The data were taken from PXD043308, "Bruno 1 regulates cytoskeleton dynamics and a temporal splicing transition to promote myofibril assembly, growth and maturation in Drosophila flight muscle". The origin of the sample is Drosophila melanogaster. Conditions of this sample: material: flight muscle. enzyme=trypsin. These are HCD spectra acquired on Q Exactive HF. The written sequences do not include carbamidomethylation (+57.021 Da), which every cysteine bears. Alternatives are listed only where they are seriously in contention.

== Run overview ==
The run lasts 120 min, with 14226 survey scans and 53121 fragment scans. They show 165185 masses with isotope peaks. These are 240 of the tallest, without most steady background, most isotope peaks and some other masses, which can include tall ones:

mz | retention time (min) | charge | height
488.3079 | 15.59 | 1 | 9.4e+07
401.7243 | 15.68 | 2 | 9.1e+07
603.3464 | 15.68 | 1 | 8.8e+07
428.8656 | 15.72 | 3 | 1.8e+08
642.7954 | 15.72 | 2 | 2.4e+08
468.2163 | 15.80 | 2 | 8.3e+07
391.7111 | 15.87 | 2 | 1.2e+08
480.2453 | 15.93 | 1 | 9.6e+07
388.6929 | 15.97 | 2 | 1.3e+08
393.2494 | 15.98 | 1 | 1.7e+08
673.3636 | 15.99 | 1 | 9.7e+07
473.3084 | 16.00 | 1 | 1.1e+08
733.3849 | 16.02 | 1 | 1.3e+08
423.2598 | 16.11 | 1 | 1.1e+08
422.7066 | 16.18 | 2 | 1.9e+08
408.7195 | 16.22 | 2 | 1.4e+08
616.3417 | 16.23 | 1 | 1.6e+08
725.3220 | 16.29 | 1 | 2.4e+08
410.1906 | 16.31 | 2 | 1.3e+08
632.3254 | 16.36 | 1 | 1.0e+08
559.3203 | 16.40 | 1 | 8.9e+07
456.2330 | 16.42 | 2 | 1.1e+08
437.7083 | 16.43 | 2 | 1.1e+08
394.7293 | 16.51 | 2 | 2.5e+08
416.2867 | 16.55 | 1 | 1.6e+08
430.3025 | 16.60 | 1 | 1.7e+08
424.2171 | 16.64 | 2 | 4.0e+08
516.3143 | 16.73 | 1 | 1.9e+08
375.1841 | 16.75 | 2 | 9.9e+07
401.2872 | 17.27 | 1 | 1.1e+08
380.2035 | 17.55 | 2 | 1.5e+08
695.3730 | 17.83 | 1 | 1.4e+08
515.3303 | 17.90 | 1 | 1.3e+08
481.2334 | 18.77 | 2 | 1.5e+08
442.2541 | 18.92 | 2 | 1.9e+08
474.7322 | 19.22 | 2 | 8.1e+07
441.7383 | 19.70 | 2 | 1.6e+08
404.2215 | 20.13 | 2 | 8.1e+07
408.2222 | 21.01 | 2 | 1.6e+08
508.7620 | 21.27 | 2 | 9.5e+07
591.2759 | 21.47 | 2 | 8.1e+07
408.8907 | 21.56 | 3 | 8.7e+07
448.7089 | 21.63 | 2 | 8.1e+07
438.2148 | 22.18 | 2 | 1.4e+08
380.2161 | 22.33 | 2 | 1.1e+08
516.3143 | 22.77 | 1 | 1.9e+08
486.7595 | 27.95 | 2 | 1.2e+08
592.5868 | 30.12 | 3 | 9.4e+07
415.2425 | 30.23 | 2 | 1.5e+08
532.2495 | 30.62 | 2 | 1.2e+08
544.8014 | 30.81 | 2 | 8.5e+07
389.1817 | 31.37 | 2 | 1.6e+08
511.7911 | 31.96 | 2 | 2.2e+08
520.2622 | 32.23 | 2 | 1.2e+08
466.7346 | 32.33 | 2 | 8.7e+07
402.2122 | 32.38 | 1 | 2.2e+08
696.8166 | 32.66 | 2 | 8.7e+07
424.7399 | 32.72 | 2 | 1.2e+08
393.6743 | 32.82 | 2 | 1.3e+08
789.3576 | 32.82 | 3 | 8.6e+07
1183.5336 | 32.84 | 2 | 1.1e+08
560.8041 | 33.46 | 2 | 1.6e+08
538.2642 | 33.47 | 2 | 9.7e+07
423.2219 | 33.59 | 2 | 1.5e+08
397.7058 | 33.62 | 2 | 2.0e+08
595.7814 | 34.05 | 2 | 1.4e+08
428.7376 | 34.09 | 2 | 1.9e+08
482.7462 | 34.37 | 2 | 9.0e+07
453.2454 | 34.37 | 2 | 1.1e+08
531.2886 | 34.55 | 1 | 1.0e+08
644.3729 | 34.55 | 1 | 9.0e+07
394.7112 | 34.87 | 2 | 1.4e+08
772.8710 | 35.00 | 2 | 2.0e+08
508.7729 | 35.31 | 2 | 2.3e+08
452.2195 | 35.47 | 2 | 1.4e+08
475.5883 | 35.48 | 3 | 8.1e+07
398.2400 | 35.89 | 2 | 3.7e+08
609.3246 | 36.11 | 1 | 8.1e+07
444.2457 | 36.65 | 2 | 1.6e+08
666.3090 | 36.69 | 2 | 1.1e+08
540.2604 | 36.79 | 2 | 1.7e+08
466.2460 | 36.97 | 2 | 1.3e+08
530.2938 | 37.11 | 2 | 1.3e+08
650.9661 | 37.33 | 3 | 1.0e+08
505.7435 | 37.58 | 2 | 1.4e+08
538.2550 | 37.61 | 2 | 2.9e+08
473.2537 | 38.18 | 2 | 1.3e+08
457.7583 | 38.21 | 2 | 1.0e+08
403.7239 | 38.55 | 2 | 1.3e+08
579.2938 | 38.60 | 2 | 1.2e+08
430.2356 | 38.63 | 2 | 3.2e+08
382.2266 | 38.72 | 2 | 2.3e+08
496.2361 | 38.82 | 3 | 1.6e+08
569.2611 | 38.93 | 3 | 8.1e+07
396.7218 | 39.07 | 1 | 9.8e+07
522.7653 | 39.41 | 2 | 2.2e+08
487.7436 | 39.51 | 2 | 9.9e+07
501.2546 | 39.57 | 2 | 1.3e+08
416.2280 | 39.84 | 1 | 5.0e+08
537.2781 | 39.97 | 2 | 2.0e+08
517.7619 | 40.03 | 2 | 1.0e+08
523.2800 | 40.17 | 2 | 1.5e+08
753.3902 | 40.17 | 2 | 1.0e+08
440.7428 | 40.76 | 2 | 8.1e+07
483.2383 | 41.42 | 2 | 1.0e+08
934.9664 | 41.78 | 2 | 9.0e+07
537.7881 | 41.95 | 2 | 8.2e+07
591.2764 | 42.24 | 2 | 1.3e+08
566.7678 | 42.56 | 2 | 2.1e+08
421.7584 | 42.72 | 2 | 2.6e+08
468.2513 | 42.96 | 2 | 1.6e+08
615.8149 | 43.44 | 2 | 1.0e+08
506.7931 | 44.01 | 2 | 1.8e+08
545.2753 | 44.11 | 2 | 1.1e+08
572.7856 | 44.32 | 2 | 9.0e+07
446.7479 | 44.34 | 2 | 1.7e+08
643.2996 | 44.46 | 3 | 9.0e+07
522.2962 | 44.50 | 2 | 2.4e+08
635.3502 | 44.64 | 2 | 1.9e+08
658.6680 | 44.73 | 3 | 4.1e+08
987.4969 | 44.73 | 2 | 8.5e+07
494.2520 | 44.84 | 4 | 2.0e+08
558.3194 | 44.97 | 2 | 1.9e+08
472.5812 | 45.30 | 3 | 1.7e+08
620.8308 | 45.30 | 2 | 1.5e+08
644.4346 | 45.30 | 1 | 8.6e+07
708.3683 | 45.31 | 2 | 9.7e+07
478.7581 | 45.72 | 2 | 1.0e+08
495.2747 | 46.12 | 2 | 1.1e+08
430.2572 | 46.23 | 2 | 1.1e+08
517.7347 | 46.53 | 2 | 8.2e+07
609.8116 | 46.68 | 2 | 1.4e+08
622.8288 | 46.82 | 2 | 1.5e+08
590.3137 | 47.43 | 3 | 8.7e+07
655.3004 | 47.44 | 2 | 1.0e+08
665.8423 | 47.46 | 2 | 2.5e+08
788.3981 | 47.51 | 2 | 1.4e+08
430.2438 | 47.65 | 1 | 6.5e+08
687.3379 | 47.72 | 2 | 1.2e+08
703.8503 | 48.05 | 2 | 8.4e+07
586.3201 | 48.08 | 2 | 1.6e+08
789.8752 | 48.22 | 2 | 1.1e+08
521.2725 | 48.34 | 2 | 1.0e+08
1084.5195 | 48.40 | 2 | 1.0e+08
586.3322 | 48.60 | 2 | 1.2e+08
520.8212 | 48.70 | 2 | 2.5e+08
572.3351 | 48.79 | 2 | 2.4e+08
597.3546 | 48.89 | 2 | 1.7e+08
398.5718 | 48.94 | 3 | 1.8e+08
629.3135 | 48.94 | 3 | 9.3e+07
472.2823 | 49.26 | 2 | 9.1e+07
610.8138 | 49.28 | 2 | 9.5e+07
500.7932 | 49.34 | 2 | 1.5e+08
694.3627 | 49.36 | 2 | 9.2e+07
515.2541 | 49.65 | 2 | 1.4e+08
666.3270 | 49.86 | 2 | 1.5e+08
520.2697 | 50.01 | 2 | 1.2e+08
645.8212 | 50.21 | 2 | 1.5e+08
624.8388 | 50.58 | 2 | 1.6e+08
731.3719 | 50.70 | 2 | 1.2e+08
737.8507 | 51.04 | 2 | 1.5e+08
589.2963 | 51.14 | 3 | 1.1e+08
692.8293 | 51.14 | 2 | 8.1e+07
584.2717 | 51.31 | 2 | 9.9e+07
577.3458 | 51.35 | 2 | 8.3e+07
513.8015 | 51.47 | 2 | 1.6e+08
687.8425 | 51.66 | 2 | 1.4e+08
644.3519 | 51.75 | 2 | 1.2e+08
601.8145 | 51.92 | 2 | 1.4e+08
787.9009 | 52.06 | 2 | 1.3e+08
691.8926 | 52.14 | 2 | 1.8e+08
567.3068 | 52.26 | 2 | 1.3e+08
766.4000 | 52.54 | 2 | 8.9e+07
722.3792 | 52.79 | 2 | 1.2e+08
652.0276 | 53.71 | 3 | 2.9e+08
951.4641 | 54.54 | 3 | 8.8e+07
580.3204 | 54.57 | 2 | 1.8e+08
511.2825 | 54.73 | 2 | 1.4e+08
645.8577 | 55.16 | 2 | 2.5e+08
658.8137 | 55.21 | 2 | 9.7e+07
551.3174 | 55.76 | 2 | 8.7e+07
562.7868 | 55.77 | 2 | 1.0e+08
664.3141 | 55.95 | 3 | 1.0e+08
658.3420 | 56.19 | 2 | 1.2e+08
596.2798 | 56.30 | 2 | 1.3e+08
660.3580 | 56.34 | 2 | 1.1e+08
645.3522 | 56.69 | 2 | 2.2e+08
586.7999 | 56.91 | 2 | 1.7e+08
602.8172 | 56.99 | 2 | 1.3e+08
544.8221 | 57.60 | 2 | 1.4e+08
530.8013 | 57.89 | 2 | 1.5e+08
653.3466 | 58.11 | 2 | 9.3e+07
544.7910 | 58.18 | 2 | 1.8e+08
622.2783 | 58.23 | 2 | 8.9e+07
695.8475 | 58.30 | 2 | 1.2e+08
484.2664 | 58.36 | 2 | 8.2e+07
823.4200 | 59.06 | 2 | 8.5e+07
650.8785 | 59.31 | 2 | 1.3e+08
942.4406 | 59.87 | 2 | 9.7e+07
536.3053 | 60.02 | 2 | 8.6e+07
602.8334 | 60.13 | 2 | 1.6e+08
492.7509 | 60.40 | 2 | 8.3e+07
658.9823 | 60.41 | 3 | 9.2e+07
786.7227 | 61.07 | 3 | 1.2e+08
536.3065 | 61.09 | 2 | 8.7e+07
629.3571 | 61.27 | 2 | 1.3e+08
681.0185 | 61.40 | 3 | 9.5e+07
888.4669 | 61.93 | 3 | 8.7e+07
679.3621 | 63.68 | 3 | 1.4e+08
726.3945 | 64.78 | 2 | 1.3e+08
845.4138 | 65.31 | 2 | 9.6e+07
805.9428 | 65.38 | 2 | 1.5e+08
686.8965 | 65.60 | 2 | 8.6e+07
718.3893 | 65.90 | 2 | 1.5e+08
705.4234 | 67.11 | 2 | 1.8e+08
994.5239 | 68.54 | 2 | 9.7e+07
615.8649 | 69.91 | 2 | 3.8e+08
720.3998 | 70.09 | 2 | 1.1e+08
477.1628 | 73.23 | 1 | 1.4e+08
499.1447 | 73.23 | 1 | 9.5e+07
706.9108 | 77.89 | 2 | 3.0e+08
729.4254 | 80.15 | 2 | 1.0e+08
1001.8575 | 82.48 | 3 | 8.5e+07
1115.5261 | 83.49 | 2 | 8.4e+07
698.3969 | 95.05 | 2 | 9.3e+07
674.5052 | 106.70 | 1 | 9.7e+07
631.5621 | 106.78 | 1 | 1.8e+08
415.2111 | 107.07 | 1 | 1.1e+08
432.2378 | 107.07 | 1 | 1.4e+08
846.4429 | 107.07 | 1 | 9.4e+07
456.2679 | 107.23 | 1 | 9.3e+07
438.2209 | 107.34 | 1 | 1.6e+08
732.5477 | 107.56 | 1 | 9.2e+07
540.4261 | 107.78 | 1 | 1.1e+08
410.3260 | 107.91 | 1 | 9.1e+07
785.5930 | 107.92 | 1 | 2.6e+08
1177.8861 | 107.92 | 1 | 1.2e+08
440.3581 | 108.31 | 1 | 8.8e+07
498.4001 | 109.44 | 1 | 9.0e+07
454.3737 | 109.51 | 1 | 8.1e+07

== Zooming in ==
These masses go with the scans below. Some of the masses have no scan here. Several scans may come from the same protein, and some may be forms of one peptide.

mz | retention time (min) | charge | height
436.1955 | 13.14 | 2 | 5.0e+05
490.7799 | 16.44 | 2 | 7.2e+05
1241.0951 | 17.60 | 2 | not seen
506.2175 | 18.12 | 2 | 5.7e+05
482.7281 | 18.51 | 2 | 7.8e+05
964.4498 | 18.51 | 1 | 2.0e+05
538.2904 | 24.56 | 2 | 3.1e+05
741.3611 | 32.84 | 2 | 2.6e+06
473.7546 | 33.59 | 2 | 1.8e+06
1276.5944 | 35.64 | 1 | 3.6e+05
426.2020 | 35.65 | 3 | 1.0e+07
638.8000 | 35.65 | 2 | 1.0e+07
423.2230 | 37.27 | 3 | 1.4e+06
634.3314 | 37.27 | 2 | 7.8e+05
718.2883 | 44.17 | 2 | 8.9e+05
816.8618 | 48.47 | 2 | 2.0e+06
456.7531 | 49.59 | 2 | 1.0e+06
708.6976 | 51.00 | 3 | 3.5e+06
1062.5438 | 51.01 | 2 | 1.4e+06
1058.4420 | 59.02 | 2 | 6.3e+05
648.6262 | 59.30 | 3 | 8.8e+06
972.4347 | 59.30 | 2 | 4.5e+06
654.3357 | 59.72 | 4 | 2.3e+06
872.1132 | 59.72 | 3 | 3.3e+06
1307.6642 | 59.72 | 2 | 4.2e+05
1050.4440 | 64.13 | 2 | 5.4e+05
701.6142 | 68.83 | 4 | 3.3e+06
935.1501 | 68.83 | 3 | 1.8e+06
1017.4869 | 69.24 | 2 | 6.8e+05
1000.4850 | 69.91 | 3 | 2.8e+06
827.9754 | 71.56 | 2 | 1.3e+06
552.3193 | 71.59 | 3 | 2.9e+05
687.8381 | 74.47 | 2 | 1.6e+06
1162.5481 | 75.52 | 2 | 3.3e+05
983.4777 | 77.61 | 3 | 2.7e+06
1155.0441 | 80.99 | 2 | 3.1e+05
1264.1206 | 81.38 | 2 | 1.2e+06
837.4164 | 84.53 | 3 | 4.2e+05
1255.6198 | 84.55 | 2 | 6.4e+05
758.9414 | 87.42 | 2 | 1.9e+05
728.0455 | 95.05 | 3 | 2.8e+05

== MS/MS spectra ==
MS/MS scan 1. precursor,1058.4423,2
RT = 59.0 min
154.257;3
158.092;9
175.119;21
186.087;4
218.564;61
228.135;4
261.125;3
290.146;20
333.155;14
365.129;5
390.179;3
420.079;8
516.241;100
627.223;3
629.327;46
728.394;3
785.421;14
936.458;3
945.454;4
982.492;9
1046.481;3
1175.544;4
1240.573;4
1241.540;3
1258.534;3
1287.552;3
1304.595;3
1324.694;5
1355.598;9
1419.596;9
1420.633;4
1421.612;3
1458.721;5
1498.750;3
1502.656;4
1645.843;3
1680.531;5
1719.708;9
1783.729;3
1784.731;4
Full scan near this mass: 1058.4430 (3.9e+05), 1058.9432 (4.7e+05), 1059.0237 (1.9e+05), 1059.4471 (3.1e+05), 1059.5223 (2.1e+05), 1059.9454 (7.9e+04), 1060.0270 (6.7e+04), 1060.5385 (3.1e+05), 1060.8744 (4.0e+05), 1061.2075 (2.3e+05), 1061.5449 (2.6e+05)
Top hit: NAFGCFDEENM(+15.99)GVLPEDR (99%)
Annotation: 175.119 -> y(1), 290.146 -> y(2), 516.241 -> y(4), 629.327 -> y(5), 728.394 -> y(6), 785.421 -> y(7), 1046.481 -> y(9), 1175.544 -> y(10), 1304.595 -> y(11), 1419.596 -> y(12), 1783.729 -> y(15), 186.087 -> b(2), 333.155 -> b(3), 390.179 -> b(4), 982.492 -> y(9)-CH4SO, 1240.573 -> y(11)-CH4SO, 1287.552 -> y(11)-NH3, 158.092 -> a(2), 365.129 -> int FGC, 1784.731 -> y(15) iso1

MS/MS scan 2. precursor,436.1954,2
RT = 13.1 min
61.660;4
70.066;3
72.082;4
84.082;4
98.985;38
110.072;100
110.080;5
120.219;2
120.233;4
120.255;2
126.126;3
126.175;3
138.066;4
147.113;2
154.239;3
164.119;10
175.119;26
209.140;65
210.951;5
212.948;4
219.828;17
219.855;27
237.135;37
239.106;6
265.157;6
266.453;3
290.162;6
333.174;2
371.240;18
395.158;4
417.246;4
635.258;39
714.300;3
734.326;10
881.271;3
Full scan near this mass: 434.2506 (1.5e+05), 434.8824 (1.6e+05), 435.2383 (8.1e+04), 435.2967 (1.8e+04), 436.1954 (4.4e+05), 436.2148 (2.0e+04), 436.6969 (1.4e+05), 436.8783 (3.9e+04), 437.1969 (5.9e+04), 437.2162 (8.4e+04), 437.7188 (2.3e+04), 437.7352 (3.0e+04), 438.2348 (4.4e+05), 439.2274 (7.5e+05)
Top hit: HVACNDR (85%); other (15%)
Annotation: 175.119 -> y(1), 635.258 -> y(5), 734.326 -> y(6), 237.135 -> b(2), 290.162 -> b(3)-H2O, 209.140 -> a(2), 72.082 -> immonium V, 110.072 -> immonium H

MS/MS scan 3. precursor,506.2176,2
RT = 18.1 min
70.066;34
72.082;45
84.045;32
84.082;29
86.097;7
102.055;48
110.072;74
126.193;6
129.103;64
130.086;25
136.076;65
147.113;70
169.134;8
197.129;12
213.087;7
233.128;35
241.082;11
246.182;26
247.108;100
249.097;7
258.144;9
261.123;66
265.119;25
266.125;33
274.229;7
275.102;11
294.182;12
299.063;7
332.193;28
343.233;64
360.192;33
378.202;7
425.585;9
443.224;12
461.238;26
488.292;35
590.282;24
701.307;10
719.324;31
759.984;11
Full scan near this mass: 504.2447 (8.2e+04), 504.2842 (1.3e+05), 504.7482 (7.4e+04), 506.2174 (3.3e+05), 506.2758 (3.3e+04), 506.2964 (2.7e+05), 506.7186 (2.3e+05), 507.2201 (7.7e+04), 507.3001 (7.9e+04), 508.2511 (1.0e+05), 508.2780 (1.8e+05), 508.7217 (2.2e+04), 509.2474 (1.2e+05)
Top hit: EYEEEGQK (99%)
Annotation: 147.113 -> y(1), 332.193 -> y(3), 461.238 -> y(4), 590.282 -> y(5), 719.324 -> y(6), 129.103 -> y(1)-H2O, 130.086 -> y(1)-NH3, 258.144 -> y(2)-NH3, 443.224 -> y(4)-H2O, 701.307 -> y(6)-H2O, 275.102 -> b(2)-H2O, 102.055 -> a(1), 265.119 -> a(2), 84.045 -> immonium E-H2O, 84.082 -> immonium K-NH3, 136.076 -> immonium Y

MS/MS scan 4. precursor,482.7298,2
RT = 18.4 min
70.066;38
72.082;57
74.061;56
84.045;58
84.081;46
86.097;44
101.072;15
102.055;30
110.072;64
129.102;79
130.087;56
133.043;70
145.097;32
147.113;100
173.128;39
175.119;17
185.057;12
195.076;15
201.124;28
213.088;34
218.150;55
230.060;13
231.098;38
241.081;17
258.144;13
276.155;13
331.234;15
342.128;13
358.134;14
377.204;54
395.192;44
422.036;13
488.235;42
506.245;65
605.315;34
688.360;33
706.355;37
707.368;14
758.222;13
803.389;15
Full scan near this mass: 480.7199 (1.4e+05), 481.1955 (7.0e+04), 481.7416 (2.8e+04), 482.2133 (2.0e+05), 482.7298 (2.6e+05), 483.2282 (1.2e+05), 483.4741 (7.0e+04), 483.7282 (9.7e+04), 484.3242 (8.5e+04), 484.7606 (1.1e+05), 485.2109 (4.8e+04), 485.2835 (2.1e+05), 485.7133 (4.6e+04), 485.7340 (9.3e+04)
Top hit: EETVETEK (99%)
Annotation: 147.113 -> y(1), 276.155 -> y(2), 377.204 -> y(3), 506.245 -> y(4), 605.315 -> y(5), 706.355 -> y(6), 129.102 -> y(1)-H2O, 130.087 -> y(1)-NH3, 258.144 -> y(2)-H2O, 488.235 -> y(4)-H2O, 688.360 -> y(6)-H2O, 241.081 -> b(2)-H2O, 342.128 -> b(3)-H2O, 102.055 -> a(1), 231.098 -> a(2), 173.128 -> int TV-CO, 201.124 -> int TV, 72.082 -> immonium V, 74.061 -> immonium T, 84.045 -> immonium E-H2O, 84.081 -> immonium K-NH3

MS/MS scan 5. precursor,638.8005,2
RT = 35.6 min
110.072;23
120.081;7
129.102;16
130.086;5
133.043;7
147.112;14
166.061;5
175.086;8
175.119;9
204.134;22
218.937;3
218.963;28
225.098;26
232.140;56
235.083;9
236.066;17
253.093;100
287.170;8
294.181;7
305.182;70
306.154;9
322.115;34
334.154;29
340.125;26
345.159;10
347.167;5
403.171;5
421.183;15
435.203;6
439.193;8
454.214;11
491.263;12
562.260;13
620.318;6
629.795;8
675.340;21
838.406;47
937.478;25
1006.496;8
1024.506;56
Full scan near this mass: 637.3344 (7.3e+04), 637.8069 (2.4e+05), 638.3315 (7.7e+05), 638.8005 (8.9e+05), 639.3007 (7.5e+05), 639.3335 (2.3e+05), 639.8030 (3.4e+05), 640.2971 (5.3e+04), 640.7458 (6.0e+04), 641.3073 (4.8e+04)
Top hit: DHSVYLTNDGR (99%)
Annotation: 175.119 -> y(1), 232.140 -> y(2), 347.167 -> y(3), 562.260 -> y(5), 675.340 -> y(6), 838.406 -> y(7), 937.478 -> y(8), 1024.506 -> y(9), 253.093 -> b(2), 340.125 -> b(3), 439.193 -> b(4), 1006.496 -> y(9)-H2O, 235.083 -> b(2)-H2O, 322.115 -> b(3)-H2O, 421.183 -> b(4)-H2O, 225.098 -> a(2), 629.795 -> prec-H2O++, 110.072 -> immonium H

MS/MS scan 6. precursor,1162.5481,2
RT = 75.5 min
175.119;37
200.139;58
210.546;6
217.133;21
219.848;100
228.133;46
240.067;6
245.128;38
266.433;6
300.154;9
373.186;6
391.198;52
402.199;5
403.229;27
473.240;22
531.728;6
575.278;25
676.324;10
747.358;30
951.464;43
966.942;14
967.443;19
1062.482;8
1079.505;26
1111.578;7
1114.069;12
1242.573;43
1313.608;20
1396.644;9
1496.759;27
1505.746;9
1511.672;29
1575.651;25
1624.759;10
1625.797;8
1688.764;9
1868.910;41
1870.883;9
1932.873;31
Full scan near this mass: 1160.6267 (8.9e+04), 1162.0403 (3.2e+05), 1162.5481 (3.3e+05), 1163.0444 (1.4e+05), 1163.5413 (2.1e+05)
Top hit: NLYPFIDM(+15.99)AYQGFATGDIDR selected as M+1 (99%)
Annotation: 175.119 -> y(1), 403.229 -> y(3), 575.278 -> y(5), 676.324 -> y(6), 747.358 -> y(7), 951.464 -> y(9), 1079.505 -> y(10), 1242.573 -> y(11), 1313.608 -> y(12), 1575.651 -> y(14), 1688.764 -> y(15), 1932.873 -> y(17), 966.942 -> y(17)++, 228.133 -> b(2), 391.198 -> b(3), 1062.482 -> y(10)-NH3, 1396.644 -> y(13)-CH4SO, 1511.672 -> y(14)-CH4SO, 1624.759 -> y(15)-CH4SO, 373.186 -> b(3)-H2O, 200.139 -> a(2), 217.133 -> int PF-CO, 245.128 -> int PF, 473.240 -> int PFID, 967.443 -> y(17)++ iso1

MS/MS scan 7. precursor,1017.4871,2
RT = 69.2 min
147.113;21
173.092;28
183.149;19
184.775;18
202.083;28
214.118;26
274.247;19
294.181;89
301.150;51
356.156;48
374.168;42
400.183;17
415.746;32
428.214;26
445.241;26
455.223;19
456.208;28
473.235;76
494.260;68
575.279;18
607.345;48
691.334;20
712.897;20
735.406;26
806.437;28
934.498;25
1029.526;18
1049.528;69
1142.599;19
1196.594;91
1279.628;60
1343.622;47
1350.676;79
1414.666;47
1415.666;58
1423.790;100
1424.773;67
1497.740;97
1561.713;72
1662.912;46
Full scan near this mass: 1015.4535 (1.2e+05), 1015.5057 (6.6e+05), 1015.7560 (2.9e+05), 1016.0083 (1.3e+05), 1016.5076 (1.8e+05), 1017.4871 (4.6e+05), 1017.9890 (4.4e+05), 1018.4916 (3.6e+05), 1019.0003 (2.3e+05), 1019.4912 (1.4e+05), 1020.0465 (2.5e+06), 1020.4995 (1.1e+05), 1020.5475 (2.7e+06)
Top hit: ATSNVFAM(+15.99)FDQAQIAEFK (99%)
Annotation: 147.113 -> y(1), 294.181 -> y(2), 494.260 -> y(4), 607.345 -> y(5), 735.406 -> y(6), 806.437 -> y(7), 934.498 -> y(8), 1049.528 -> y(9), 1196.594 -> y(10), 1343.622 -> y(11), 1414.666 -> y(12), 173.092 -> b(2), 374.168 -> b(4), 473.235 -> b(5), 691.334 -> b(7), 1279.628 -> y(11)-CH4SO, 1350.676 -> y(12)-CH4SO, 1497.740 -> y(13)-CH4SO, 356.156 -> b(4)-H2O, 455.223 -> b(5)-H2O, 456.208 -> b(5)-NH3, 445.241 -> a(5), 202.083 -> int SN, 214.118 -> int NV, 301.150 -> int SNV, 1415.666 -> y(12) iso1

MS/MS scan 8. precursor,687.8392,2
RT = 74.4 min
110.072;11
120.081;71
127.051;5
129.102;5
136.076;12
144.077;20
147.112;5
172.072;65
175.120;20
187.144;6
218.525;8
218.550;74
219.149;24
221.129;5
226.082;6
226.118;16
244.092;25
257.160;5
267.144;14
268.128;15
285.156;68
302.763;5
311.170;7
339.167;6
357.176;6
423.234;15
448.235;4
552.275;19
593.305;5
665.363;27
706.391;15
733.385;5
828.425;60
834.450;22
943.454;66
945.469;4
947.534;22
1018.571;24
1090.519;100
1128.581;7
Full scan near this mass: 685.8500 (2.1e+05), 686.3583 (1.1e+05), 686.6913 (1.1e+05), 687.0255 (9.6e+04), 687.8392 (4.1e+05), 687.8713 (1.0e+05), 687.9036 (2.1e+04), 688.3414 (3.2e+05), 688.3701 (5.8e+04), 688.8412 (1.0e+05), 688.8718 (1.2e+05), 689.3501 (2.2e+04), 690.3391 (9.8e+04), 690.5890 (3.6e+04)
Top hit: NGLFDYLEFTR (99%)
Annotation: 175.120 -> y(1), 423.234 -> y(3), 552.275 -> y(4), 665.363 -> y(5), 828.425 -> y(6), 943.454 -> y(7), 1090.519 -> y(8), 172.072 -> b(2), 285.156 -> b(3), 593.305 -> y(9)-H2O++, 267.144 -> b(3)-H2O, 268.128 -> b(3)-NH3, 144.077 -> a(2), 257.160 -> a(3), 120.081 -> immonium F, 136.076 -> immonium Y

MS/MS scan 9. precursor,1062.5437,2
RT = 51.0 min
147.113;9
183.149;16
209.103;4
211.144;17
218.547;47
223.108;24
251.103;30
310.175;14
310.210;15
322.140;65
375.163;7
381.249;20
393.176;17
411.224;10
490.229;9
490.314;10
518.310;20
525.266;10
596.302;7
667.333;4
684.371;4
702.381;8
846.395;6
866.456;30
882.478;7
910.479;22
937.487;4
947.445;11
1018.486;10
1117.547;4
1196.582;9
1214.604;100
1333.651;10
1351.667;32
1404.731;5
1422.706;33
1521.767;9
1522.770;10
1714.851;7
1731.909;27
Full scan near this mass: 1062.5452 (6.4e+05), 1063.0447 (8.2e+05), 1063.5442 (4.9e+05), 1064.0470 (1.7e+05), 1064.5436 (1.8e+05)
Top hit: SYAAPIVAHPVATSYANTYK (99%)
Annotation: 147.113 -> y(1), 310.175 -> y(2), 411.224 -> y(3), 525.266 -> y(4), 596.302 -> y(5), 846.395 -> y(7), 947.445 -> y(8), 1018.486 -> y(9), 1117.547 -> y(10), 1214.604 -> y(11), 1351.667 -> y(12), 1422.706 -> y(13), 1521.767 -> y(14), 1731.909 -> y(16), 866.456 -> y(16)++, 937.487 -> y(18)++, 251.103 -> b(2), 322.140 -> b(3), 393.176 -> b(4), 490.229 -> b(5), 702.381 -> b(7), 910.479 -> b(9), 1196.582 -> y(11)-H2O, 1333.651 -> y(12)-H2O, 667.333 -> y(12)-H2O++, 375.163 -> b(4)-H2O, 684.371 -> b(7)-H2O, 223.108 -> a(2), 882.478 -> a(9), 183.149 -> int PI-CO, 209.103 -> int AH, 211.144 -> int PI, 310.210 -> int PIV, 381.249 -> int APIV, 518.310 -> int PIVAH, 1522.770 -> y(14) iso1

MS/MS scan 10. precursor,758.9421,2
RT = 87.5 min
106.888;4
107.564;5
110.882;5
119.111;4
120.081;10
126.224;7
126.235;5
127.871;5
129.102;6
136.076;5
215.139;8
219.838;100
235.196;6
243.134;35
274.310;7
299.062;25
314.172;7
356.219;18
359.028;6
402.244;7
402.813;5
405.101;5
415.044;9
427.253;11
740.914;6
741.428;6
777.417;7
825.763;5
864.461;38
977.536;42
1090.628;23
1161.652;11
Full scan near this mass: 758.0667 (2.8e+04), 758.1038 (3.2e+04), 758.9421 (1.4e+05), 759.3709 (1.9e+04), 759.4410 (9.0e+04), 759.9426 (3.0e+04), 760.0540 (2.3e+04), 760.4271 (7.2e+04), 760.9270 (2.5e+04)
Top hit: LELAILSFLDQVR (99%)
Annotation: 402.244 -> y(3), 777.417 -> y(6), 864.461 -> y(7), 977.536 -> y(8), 1090.628 -> y(9), 1161.652 -> y(10), 243.134 -> b(2), 356.219 -> b(3), 427.253 -> b(4), 215.139 -> a(2), 314.172 -> int ELA, 120.081 -> immonium F

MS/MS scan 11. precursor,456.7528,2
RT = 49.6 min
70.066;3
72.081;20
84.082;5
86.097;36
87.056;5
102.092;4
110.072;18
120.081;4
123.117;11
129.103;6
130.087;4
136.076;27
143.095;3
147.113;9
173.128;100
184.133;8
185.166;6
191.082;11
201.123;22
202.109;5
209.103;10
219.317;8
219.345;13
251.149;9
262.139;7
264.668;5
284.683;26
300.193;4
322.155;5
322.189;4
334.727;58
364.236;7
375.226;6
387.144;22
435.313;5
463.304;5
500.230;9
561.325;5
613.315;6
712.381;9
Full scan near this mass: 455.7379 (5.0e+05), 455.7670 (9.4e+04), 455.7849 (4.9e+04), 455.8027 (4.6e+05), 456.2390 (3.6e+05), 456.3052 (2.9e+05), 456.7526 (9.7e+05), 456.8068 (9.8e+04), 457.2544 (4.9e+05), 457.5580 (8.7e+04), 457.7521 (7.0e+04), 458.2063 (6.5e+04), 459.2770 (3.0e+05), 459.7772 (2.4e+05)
Top hit: SIVLLHAC (95%)
Annotation: 387.144 -> y(3), 500.230 -> y(4), 613.315 -> y(5), 712.381 -> y(6), 201.123 -> b(2), 300.193 -> b(3), 173.128 -> a(2), 209.103 -> int HA, 251.149 -> int LH, 322.189 -> int LHA, 364.236 -> int LLH, 463.304 -> int VLLH, 72.081 -> immonium V, 86.097 -> immonium L/I, 110.072 -> immonium H

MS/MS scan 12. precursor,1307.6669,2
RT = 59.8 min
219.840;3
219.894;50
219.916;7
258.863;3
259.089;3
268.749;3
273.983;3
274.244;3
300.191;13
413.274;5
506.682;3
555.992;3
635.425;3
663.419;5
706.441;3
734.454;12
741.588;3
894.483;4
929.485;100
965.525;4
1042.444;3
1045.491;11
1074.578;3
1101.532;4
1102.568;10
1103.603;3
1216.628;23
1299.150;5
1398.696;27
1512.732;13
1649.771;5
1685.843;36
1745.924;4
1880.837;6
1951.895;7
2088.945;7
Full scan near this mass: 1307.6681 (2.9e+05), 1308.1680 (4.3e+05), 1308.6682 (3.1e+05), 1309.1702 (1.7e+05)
Top hit: SIVLLHACAHNPTGVDPTLEQWR (90%)
Annotation: 929.485 -> y(7), 1398.696 -> y(12), 1512.732 -> y(13), 1649.771 -> y(14), 1880.837 -> y(16), 1951.895 -> y(17), 2088.945 -> y(18), 1101.532 -> y(19)++, 300.191 -> b(3), 413.274 -> b(4), 663.419 -> b(6), 734.454 -> b(7), 894.483 -> b(8), 965.525 -> b(9), 1102.568 -> b(10), 1216.628 -> b(11), 1685.843 -> b(16), 635.425 -> a(6), 1074.578 -> a(10), 1299.150 -> prec-NH3++

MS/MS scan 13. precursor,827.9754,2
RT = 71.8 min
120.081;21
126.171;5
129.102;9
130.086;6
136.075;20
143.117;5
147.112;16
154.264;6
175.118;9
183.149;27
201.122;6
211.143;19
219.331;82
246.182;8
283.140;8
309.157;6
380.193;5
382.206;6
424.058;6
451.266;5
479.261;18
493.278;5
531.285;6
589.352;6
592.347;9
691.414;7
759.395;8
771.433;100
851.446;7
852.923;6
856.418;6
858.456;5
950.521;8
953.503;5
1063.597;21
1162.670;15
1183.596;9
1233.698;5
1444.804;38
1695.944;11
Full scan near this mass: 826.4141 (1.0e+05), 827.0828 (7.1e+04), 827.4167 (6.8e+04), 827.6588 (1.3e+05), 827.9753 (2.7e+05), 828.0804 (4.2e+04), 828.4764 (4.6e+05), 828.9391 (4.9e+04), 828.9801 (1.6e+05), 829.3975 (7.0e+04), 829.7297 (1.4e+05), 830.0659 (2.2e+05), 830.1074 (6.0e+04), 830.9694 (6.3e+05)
Top hit: IPPNAVLVFDTELVK (99%)
Annotation: 147.112 -> y(1), 246.182 -> y(2), 589.352 -> y(5), 851.446 -> y(7), 950.521 -> y(8), 1063.597 -> y(9), 1162.670 -> y(10), 1233.698 -> y(11), 1444.804 -> y(13), 771.433 -> y(14)++, 211.143 -> b(2), 493.278 -> b(5), 592.347 -> b(6), 129.102 -> y(1)-H2O, 130.086 -> y(1)-NH3, 183.149 -> a(2), 283.140 -> int PNA, 309.157 -> int PPN, 380.193 -> int PPNA, 382.206 -> int PNAV, 479.261 -> int PPNAV, 120.081 -> immonium F

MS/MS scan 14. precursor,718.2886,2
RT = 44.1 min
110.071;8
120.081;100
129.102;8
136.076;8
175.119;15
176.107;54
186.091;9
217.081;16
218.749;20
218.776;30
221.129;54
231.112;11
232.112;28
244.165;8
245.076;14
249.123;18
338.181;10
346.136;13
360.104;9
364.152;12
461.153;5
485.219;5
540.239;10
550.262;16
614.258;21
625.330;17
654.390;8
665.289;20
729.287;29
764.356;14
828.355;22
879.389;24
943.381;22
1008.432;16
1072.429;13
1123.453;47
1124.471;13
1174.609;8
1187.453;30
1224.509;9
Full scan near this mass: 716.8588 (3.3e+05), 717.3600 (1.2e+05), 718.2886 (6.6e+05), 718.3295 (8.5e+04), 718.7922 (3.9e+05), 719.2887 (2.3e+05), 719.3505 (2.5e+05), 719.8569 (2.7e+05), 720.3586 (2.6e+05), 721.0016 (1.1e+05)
Top hit: FTDEDVDEM(+15.99)YR (99%)
Annotation: 175.119 -> y(1), 338.181 -> y(2), 485.219 -> y(3), 614.258 -> y(4), 729.287 -> y(5), 828.355 -> y(6), 943.381 -> y(7), 1072.429 -> y(8), 1187.453 -> y(9), 249.123 -> b(2), 364.152 -> b(3), 550.262 -> y(4)-CH4SO, 665.289 -> y(5)-CH4SO, 764.356 -> y(6)-CH4SO, 879.389 -> y(7)-CH4SO, 1008.432 -> y(8)-CH4SO, 1123.453 -> y(9)-CH4SO, 1224.509 -> y(10)-CH4SO, 231.112 -> b(2)-H2O, 346.136 -> b(3)-H2O, 221.129 -> a(2), 217.081 -> int TD, 245.076 -> int DE, 360.104 -> int DED, 461.153 -> int TDED, 120.081 -> immonium F, 136.076 -> immonium Y

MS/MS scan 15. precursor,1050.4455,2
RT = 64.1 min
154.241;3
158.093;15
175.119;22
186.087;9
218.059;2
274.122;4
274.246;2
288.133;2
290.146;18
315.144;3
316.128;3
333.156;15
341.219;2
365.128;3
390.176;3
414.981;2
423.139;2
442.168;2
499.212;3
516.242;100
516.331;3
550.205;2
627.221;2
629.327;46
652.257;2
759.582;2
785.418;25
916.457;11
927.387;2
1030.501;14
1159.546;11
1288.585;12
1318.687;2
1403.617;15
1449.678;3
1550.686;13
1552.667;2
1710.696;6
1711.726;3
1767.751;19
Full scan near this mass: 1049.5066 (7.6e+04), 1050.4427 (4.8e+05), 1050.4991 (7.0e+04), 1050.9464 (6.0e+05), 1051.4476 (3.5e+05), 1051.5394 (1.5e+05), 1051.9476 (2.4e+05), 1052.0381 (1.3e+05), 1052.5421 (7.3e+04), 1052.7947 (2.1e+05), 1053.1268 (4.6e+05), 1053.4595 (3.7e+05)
Relative to scan 1, the neutral mass is about 15.99 Da lighter. The peaks in common include that scan's b(2), b(3), b(4), y(1), y(2), y(4), y(5) and y(7). Moved by the same mass: that scan's y(9) to 1030.501, y(10) to 1159.546, y(11) to 1288.585, y(12) to 1403.617, y(15) to 1767.751.
Top hit: NAFGCFDEENMGVLPEDR (99%)
Annotation: 175.119 -> y(1), 290.146 -> y(2), 516.242 -> y(4), 629.327 -> y(5), 785.418 -> y(7), 916.457 -> y(8), 1030.501 -> y(9), 1159.546 -> y(10), 1288.585 -> y(11), 1403.617 -> y(12), 1550.686 -> y(13), 1710.696 -> y(14), 1767.751 -> y(15), 186.087 -> b(2), 333.156 -> b(3), 390.176 -> b(4), 550.205 -> b(5), 499.212 -> y(4)-NH3, 315.144 -> b(3)-H2O, 316.128 -> b(3)-NH3, 158.093 -> a(2), 218.059 -> int GC, 365.128 -> int FGC

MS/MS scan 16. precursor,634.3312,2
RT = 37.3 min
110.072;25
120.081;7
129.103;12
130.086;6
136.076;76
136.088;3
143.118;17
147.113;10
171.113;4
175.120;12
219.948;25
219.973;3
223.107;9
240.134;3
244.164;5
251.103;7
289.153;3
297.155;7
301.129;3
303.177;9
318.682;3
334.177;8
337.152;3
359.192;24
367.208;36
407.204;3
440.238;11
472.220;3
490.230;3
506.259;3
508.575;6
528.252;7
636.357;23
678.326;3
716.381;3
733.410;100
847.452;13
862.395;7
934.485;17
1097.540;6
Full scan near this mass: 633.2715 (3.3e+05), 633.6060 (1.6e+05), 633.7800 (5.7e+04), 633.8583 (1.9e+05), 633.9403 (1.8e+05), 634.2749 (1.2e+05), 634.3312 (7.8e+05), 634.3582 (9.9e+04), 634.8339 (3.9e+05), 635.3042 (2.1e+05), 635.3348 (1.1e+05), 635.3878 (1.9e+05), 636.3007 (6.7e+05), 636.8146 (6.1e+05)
Top hit: GLYSNPPVHGAR (99%)
Annotation: 175.120 -> y(1), 303.177 -> y(3), 440.238 -> y(4), 636.357 -> y(6), 318.682 -> y(6)++, 733.410 -> y(7), 367.208 -> y(7)++, 847.452 -> y(8), 934.485 -> y(9), 1097.540 -> y(10), 171.113 -> b(2), 334.177 -> b(3), 716.381 -> y(7)-NH3, 143.118 -> a(2), 223.107 -> int YS-CO, 251.103 -> int YS, 110.072 -> immonium H, 136.076 -> immonium Y

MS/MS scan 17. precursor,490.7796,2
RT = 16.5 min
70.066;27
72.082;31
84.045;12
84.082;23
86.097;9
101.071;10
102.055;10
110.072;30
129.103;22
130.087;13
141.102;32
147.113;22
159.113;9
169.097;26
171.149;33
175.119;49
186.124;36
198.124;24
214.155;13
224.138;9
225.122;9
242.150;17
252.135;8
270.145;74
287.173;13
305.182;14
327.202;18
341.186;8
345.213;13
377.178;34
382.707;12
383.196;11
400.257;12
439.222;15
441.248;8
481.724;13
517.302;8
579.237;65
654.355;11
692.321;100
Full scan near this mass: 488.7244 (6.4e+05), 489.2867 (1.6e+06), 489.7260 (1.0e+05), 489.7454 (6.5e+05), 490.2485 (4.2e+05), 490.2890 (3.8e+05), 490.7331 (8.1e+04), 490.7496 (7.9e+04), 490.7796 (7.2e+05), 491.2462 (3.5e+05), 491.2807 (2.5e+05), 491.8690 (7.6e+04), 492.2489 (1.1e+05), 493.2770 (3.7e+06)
Top hit: VVQHTAPTK (99%)
Annotation: 147.113 -> y(1), 345.213 -> y(3), 517.302 -> y(5), 654.355 -> y(6), 441.248 -> y(8)++, 327.202 -> b(3), 129.103 -> y(1)-H2O, 130.087 -> y(1)-NH3, 382.707 -> y(7)-H2O++, 383.196 -> y(7)-NH3++, 171.149 -> a(2), 252.135 -> int TAP-H2O, 270.145 -> int TAP, 70.066 -> immonium P, 72.082 -> immonium V, 84.045 -> immonium Q-NH3, 84.082 -> immonium K-NH3, 101.071 -> immonium Q, 110.072 -> immonium H

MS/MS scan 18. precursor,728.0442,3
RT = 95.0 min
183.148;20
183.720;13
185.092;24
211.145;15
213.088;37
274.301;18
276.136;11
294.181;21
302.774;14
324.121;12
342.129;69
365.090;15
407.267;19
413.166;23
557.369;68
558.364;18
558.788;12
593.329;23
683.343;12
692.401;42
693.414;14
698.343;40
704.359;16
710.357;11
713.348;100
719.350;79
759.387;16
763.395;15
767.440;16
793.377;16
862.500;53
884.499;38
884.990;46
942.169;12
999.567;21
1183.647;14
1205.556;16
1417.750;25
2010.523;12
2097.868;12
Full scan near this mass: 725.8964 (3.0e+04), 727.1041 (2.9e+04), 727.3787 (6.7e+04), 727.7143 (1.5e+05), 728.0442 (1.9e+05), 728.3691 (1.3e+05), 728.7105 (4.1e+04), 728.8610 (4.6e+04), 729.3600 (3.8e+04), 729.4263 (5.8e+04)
Top hit: unidentified

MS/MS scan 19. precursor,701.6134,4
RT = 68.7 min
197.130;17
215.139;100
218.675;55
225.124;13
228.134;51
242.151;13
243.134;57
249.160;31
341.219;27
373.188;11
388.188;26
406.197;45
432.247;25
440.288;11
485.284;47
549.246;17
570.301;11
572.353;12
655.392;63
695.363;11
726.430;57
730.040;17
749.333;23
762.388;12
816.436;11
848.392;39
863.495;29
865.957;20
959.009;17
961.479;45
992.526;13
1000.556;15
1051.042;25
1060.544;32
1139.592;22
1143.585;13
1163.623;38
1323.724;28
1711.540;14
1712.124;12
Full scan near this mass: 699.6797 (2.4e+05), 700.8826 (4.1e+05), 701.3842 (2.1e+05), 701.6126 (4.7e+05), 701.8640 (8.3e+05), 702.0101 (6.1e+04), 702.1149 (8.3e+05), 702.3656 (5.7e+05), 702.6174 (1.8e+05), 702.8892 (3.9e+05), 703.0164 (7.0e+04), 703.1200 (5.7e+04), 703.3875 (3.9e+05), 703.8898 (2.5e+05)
Top hit: EIYIPSPSWGNHVAIFEHAGLPVNR (99%)
Annotation: 485.284 -> y(4), 655.392 -> y(6), 726.430 -> y(7), 863.495 -> y(8), 432.247 -> y(8)++, 992.526 -> y(9), 1139.592 -> y(10), 570.301 -> y(10)++, 1323.724 -> y(12), 865.957 -> y(16)++, 959.009 -> y(17)++, 1051.042 -> y(19)++, 730.040 -> y(20)+++, 762.388 -> y(21)+++, 243.134 -> b(2), 406.197 -> b(3), 225.124 -> b(2)-H2O, 388.188 -> b(3)-H2O, 215.139 -> a(2), 197.130 -> int PV, 242.151 -> int AGL

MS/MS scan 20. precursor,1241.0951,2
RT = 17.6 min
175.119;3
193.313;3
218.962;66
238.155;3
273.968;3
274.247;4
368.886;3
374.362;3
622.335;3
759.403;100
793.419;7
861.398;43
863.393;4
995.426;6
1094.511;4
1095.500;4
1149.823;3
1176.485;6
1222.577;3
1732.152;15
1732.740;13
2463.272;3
Top hit: unidentified

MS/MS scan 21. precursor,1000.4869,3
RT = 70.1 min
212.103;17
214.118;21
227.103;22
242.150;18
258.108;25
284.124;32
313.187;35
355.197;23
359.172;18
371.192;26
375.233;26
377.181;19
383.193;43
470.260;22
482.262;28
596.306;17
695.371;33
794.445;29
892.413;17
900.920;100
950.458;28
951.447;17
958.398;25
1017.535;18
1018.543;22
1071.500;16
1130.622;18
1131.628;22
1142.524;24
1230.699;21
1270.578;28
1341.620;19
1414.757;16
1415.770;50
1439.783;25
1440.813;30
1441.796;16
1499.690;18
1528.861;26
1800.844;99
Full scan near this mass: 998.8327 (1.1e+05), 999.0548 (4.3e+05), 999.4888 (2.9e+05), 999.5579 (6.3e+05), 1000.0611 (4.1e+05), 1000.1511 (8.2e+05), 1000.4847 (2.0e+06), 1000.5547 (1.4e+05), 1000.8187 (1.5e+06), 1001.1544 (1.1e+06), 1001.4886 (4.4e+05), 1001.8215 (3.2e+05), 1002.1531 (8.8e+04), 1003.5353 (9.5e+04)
Top hit: no peptide assigned
Seems to contain ions of: EAGFPEGVVNVVPGFGTAGAALANHCDVDK, 3+, precursor 1000.15. Ions: 258.108 -> b(3), 1142.524 -> y(10), 1270.578 -> y(12), 1341.620 -> y(13), 1499.690 -> y(15), 1800.844 -> y(18)

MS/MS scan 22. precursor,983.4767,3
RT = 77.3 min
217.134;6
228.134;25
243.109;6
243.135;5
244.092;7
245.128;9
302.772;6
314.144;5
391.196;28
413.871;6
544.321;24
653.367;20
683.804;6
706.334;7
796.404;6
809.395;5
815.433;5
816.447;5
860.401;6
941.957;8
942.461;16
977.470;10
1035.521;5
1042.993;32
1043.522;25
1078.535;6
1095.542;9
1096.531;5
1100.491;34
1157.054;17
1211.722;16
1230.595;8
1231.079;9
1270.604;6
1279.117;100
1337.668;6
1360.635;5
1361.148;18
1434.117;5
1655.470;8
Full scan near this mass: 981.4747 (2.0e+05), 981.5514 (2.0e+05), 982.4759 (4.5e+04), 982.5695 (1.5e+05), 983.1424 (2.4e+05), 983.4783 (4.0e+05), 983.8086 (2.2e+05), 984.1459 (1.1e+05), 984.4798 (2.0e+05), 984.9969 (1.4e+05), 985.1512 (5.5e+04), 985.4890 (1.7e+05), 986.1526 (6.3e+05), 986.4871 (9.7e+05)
Top hit: NLYPFIDMAYQGFATGDIDRDAQAVR selected as M+1 (90%)
Annotation: 544.321 -> y(5), 815.433 -> y(7), 796.404 -> y(15)++, 941.957 -> y(17)++, 977.470 -> y(18)++, 1042.993 -> y(19)++, 1100.491 -> y(20)++, 1157.054 -> y(21)++, 1230.595 -> y(22)++, 1279.117 -> y(23)++, 1360.635 -> y(24)++, 228.134 -> b(2), 391.196 -> b(3), 1270.604 -> y(23)-NH3++, 217.134 -> int PF-CO, 245.128 -> int PF, 942.461 -> y(17)++ iso1, 1361.148 -> y(24)++ iso1

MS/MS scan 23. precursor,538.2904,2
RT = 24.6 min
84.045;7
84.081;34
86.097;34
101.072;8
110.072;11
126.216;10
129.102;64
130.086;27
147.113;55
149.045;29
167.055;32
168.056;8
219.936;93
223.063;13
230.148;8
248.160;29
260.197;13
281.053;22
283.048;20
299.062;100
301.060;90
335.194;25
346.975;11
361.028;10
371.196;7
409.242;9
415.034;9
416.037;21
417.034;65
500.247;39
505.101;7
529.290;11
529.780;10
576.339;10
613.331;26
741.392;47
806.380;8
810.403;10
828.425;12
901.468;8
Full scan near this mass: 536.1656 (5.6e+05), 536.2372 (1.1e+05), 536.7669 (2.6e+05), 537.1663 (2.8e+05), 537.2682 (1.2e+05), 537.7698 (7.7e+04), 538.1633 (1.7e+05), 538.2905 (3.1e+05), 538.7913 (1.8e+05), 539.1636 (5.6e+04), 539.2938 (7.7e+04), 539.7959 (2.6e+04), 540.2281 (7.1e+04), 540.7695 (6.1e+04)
Top hit: IRDDLQSTK (99%)
Annotation: 147.113 -> y(1), 248.160 -> y(2), 335.194 -> y(3), 576.339 -> y(5), 806.380 -> y(7), 500.247 -> b(4), 613.331 -> b(5), 741.392 -> b(6), 371.196 -> b(6)++, 828.425 -> b(7), 129.102 -> y(1)-H2O, 130.086 -> y(1)-NH3, 230.148 -> y(2)-H2O, 810.403 -> b(7)-H2O, 529.290 -> prec-H2O++, 529.780 -> prec-NH3++, 84.045 -> immonium Q-NH3, 84.081 -> immonium K-NH3, 86.097 -> immonium L/I, 101.072 -> immonium Q

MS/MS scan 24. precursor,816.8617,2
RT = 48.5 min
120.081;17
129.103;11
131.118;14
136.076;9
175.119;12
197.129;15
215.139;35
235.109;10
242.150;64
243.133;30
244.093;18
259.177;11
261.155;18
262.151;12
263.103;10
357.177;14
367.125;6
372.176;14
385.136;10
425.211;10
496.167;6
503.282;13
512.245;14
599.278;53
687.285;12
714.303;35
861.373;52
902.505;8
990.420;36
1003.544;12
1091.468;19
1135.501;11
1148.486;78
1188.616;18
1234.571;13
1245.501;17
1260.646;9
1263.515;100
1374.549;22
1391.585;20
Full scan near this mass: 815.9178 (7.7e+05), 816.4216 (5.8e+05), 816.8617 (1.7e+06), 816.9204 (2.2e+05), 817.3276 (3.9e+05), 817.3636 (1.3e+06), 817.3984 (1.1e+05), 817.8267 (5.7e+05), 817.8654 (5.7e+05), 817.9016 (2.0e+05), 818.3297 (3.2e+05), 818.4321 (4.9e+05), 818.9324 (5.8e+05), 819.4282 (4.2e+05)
Top hit: GALQDGTEFDSSYSR (99%)
Annotation: 175.119 -> y(1), 262.151 -> y(2), 425.211 -> y(3), 512.245 -> y(4), 599.278 -> y(5), 714.303 -> y(6), 861.373 -> y(7), 990.420 -> y(8), 1091.468 -> y(9), 1148.486 -> y(10), 1263.515 -> y(11), 1391.585 -> y(12), 242.150 -> b(3), 1245.501 -> y(11)-H2O, 1374.549 -> y(12)-NH3, 687.285 -> y(12)-H2O++, 235.109 -> int FD-CO, 244.093 -> int QD, 263.103 -> int FD, 357.177 -> int LQD, 120.081 -> immonium F, 136.076 -> immonium Y
Likely co-fragmented peptide: LEEAGGATSAQIELNK, 2+, precursor 815.92. Ions: 243.133 -> b(2), 261.155 -> y(2), 372.176 -> b(3), 503.282 -> y(4), 1003.544 -> y(9), 1188.616 -> y(12)

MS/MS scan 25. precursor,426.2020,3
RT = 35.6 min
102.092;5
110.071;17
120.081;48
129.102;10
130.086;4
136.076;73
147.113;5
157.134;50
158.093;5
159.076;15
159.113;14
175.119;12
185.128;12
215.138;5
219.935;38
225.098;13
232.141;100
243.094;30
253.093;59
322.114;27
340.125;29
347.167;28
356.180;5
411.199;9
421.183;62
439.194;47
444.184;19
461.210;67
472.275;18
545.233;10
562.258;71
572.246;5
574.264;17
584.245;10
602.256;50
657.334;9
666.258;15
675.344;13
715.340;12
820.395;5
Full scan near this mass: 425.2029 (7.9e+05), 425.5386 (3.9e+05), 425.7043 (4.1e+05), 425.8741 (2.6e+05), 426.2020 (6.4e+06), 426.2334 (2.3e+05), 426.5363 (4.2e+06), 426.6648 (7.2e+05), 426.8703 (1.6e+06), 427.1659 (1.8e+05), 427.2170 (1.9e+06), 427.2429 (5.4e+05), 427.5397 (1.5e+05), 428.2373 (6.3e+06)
Same neutral mass as scan 5, at another charge and at about the same time. Recurring here: scan 5's b(2), b(3), b(4), y(1), y(2), y(3), y(5) and y(6).
Top hit: DHSVYLTNDGR (99%)
Annotation: 175.119 -> y(1), 232.141 -> y(2), 347.167 -> y(3), 461.210 -> y(4), 562.258 -> y(5), 675.344 -> y(6), 253.093 -> b(2), 340.125 -> b(3), 439.194 -> b(4), 602.256 -> b(5), 715.340 -> b(6), 158.093 -> y(1)-NH3, 444.184 -> y(4)-NH3, 545.233 -> y(5)-NH3, 657.334 -> y(6)-H2O, 820.395 -> y(7)-H2O, 322.114 -> b(3)-H2O, 421.183 -> b(4)-H2O, 584.245 -> b(5)-H2O, 225.098 -> a(2), 411.199 -> a(4), 574.264 -> a(5), 215.138 -> int LT, 110.071 -> immonium H, 136.076 -> immonium Y

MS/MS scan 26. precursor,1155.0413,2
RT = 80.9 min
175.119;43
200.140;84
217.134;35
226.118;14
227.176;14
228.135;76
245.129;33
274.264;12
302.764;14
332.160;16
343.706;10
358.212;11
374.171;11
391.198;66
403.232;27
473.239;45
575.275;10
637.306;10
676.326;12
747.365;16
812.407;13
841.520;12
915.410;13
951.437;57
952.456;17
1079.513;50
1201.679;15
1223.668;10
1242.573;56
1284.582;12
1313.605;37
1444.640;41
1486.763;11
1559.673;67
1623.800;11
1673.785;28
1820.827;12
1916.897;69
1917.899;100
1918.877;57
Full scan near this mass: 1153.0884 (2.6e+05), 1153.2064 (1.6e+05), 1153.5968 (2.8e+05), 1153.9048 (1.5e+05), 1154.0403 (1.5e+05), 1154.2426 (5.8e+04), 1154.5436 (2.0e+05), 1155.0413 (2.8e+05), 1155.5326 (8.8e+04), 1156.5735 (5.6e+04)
Top hit: NLYPFIDMAYQGFATGDIDR selected as M+2 (99%)
Annotation: 175.119 -> y(1), 403.232 -> y(3), 575.275 -> y(5), 676.326 -> y(6), 747.365 -> y(7), 951.437 -> y(9), 1079.513 -> y(10), 1242.573 -> y(11), 1313.605 -> y(12), 1444.640 -> y(13), 1559.673 -> y(14), 1916.897 -> y(17), 228.135 -> b(2), 391.198 -> b(3), 374.171 -> b(3)-NH3, 200.140 -> a(2), 217.134 -> int PF-CO, 245.129 -> int PF, 358.212 -> int PFI, 473.239 -> int PFID, 1917.899 -> y(17) iso1

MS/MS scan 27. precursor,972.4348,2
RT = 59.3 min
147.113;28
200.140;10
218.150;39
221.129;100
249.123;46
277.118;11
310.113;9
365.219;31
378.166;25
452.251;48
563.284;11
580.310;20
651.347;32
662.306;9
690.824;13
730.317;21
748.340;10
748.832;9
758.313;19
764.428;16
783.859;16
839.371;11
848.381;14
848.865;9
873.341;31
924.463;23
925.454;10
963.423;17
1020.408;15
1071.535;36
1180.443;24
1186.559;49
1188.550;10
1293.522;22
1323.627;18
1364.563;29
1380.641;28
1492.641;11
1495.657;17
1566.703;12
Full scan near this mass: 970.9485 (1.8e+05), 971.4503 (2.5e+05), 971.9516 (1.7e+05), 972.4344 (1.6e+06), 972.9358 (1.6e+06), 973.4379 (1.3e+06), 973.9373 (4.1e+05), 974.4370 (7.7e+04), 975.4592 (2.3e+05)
Top hit: TFEADGHDFCLAQSFAK (99%)
Annotation: 147.113 -> y(1), 218.150 -> y(2), 365.219 -> y(3), 452.251 -> y(4), 580.310 -> y(5), 651.347 -> y(6), 764.428 -> y(7), 924.463 -> y(8), 1071.535 -> y(9), 1186.559 -> y(10), 1323.627 -> y(11), 662.306 -> y(11)++, 1380.641 -> y(12), 690.824 -> y(12)++, 1495.657 -> y(13), 748.340 -> y(13)++, 1566.703 -> y(14), 783.859 -> y(14)++, 848.381 -> y(15)++, 249.123 -> b(2), 378.166 -> b(3), 758.313 -> b(7), 873.341 -> b(8), 1020.408 -> b(9), 1180.443 -> b(10), 1293.522 -> b(11), 1364.563 -> b(12), 200.140 -> y(2)-H2O, 563.284 -> y(5)-NH3, 839.371 -> y(15)-H2O++, 221.129 -> a(2), 730.317 -> a(7), 963.423 -> prec-H2O++, 277.118 -> int FE, 310.113 -> int DGH

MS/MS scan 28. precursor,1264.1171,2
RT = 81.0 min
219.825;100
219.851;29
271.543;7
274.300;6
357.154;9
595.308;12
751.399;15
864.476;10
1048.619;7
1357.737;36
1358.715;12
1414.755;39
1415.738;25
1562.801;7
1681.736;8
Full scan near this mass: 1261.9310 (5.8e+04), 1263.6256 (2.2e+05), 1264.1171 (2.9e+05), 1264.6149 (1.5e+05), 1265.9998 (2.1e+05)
Top hit: STWFSEVQM(+15.99)GPPDAILGVTEAFK selected as M+1 (90%)
Annotation: 595.308 -> y(5), 751.399 -> y(7), 864.476 -> y(8), 1357.737 -> y(13), 1414.755 -> y(14), 357.154 -> b(3)-H2O

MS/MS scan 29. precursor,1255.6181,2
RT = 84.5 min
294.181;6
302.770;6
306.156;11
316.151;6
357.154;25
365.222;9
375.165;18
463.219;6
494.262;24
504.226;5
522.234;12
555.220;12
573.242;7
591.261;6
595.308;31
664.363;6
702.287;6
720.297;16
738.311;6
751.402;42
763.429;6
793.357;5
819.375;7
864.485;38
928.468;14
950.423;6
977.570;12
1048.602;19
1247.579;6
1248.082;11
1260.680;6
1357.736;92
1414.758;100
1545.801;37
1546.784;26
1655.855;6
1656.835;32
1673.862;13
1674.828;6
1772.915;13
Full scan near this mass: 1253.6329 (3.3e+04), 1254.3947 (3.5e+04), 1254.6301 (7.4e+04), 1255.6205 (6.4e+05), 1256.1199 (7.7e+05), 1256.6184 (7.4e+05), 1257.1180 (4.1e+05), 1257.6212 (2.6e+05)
Top hit: STWFSEVQMGPPDAILGVTEAFK (99%)
Annotation: 294.181 -> y(2), 365.222 -> y(3), 494.262 -> y(4), 595.308 -> y(5), 751.402 -> y(7), 864.485 -> y(8), 977.570 -> y(9), 1048.602 -> y(10), 1260.680 -> y(12), 1357.736 -> y(13), 1414.758 -> y(14), 1545.801 -> y(15), 1673.862 -> y(16), 1772.915 -> y(17), 375.165 -> b(3), 522.234 -> b(4), 738.311 -> b(6), 1655.855 -> y(16)-H2O, 1656.835 -> y(16)-NH3, 357.154 -> b(3)-H2O, 504.226 -> b(4)-H2O, 591.261 -> b(5)-H2O, 720.297 -> b(6)-H2O, 819.375 -> b(7)-H2O, 316.151 -> int SEV, 463.219 -> int FSEV

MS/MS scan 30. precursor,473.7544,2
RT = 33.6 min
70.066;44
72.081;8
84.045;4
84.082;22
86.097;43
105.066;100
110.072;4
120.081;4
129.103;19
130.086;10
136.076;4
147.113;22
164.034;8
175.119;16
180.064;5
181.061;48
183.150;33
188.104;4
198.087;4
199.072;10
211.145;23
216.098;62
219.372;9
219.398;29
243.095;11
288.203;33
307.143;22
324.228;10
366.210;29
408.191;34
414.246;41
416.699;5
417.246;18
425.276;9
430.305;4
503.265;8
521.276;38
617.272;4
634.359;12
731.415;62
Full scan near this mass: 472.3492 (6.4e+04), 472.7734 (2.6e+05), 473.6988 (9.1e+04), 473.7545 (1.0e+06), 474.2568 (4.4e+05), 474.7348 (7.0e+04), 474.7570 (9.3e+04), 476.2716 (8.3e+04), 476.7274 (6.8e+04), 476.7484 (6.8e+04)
Top hit: SQPILTCK (99%)
Annotation: 147.113 -> y(1), 307.143 -> y(2), 408.191 -> y(3), 521.276 -> y(4), 634.359 -> y(5), 731.415 -> y(6), 366.210 -> y(6)++, 216.098 -> b(2), 129.103 -> y(1)-H2O, 130.086 -> y(1)-NH3, 503.265 -> y(4)-H2O, 198.087 -> b(2)-H2O, 199.072 -> b(2)-NH3, 188.104 -> a(2), 183.150 -> int PI-CO, 211.145 -> int PI, 324.228 -> int PIL, 425.276 -> int PILT, 70.066 -> immonium P, 84.045 -> immonium Q-NH3, 84.082 -> immonium K-NH3, 86.097 -> immonium L/I

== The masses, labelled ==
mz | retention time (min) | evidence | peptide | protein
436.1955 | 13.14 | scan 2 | HVACNDR | sals
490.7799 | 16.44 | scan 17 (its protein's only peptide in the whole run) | VVQHTAPTK | BcDNA.GH06032 (Q9Y139) (rests on one peptide)
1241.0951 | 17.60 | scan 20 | not assigned | -
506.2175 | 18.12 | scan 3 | EYEEEGQK | Arp1
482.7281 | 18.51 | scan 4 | EETVETEK | Arp1
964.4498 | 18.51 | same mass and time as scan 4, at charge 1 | EETVETEK | Arp1
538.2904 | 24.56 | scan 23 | IRDDLQSTK | sals
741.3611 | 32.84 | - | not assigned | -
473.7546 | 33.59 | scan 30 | SQPILTCK | sals
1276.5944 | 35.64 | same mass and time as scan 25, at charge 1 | DHSVYLTNDGR | Got2-RA
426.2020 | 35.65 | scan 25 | DHSVYLTNDGR | Got2-RA
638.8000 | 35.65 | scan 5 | DHSVYLTNDGR | Got2-RA
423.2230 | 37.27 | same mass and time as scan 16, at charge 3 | GLYSNPPVHGAR | Got2-RA
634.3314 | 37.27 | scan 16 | GLYSNPPVHGAR | Got2-RA
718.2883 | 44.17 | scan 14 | FTDEDVDEM(+15.99)YR | sqh
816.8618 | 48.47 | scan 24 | GALQDGTEFDSSYSR | peptidylprolyl isomerase (Q9VGK3)
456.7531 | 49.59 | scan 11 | SIVLLHAC | Got2-RA
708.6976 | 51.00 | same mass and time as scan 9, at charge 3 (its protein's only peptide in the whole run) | SYAAPIVAHPVATSYANTYK | GEO07736p1 (Q9VV21) (rests on one peptide)
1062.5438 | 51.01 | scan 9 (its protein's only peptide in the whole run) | SYAAPIVAHPVATSYANTYK | GEO07736p1 (Q9VV21) (rests on one peptide)
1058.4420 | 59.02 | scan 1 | NAFGCFDEENM(+15.99)GVLPEDR | sqh
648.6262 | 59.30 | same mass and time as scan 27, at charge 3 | TFEADGHDFCLAQSFAK | Got2-RA
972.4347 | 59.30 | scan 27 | TFEADGHDFCLAQSFAK | Got2-RA
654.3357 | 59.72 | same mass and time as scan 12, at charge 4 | SIVLLHACAHNPTGVDPTLEQWR | Got2-RA
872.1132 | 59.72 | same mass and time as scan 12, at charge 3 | SIVLLHACAHNPTGVDPTLEQWR | Got2-RA
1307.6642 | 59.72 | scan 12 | SIVLLHACAHNPTGVDPTLEQWR | Got2-RA
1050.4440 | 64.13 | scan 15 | NAFGCFDEENMGVLPEDR | sqh
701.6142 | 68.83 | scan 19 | EIYIPSPSWGNHVAIFEHAGLPVNR | Got2-RA
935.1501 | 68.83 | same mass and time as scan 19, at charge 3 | EIYIPSPSWGNHVAIFEHAGLPVNR | Got2-RA
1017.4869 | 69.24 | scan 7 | ATSNVFAM(+15.99)FDQAQIAEFK | sqh
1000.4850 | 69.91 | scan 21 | not assigned | -
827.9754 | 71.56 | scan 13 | IPPNAVLVFDTELVK | peptidylprolyl isomerase (Q9VGK3)
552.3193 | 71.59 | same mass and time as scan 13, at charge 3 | IPPNAVLVFDTELVK | peptidylprolyl isomerase (Q9VGK3)
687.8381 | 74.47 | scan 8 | NGLFDYLEFTR | sqh
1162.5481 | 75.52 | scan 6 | NLYPFIDM(+15.99)AYQGFATGDIDR selected as M+1 | Got2-RA
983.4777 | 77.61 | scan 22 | NLYPFIDMAYQGFATGDIDRDAQAVR selected as M+1 | Got2-RA
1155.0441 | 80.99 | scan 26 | NLYPFIDMAYQGFATGDIDR selected as M+2 | Got2-RA
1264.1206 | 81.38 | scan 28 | STWFSEVQM(+15.99)GPPDAILGVTEAFK selected as M+1 | Got2-RA
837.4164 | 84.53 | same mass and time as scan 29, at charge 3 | STWFSEVQMGPPDAILGVTEAFK | Got2-RA
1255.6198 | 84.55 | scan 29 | STWFSEVQMGPPDAILGVTEAFK | Got2-RA
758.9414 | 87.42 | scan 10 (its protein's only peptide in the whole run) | LELAILSFLDQVR | Ranbp16 (rests on one peptide)
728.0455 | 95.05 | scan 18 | not assigned | -

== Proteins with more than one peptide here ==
- Scans 1, 7, 8, 14 and 15: 4 peptides of Myosin regulatory light chain sqh (sqh, P40423). These scans cover residues 20-37, 107-124, 136-146 and 152-162 of its 174 residues.
- Scans 2, 23 and 30: 3 peptides of Sarcomere length short, isoform H (sals, A0A0B4LI42). These scans cover residues 79-93 and 210-218 of its 599 residues.
- Scans 3 and 4: 2 peptides of Actin-related protein 1 (Arp1, P45889). These scans cover residues 231-238 and 362-369 of its 376 residues.
- Scans 5, 6, 11, 12, 16, 19, 22, 25, 26, 27, 28 and 29: 9 peptides of Aspartate aminotransferase (Got2-RA, H5V866). These scans cover residues 32-54, 156-180, 207-229, 239-281, 316-327 and 399-409 of its 432 residues.
- Scans 13 and 24: 2 peptides of peptidylprolyl isomerase (Dmel\CG14715, Q9VGK3). These scans cover residues 50-64 and 114-128 of its 138 residues.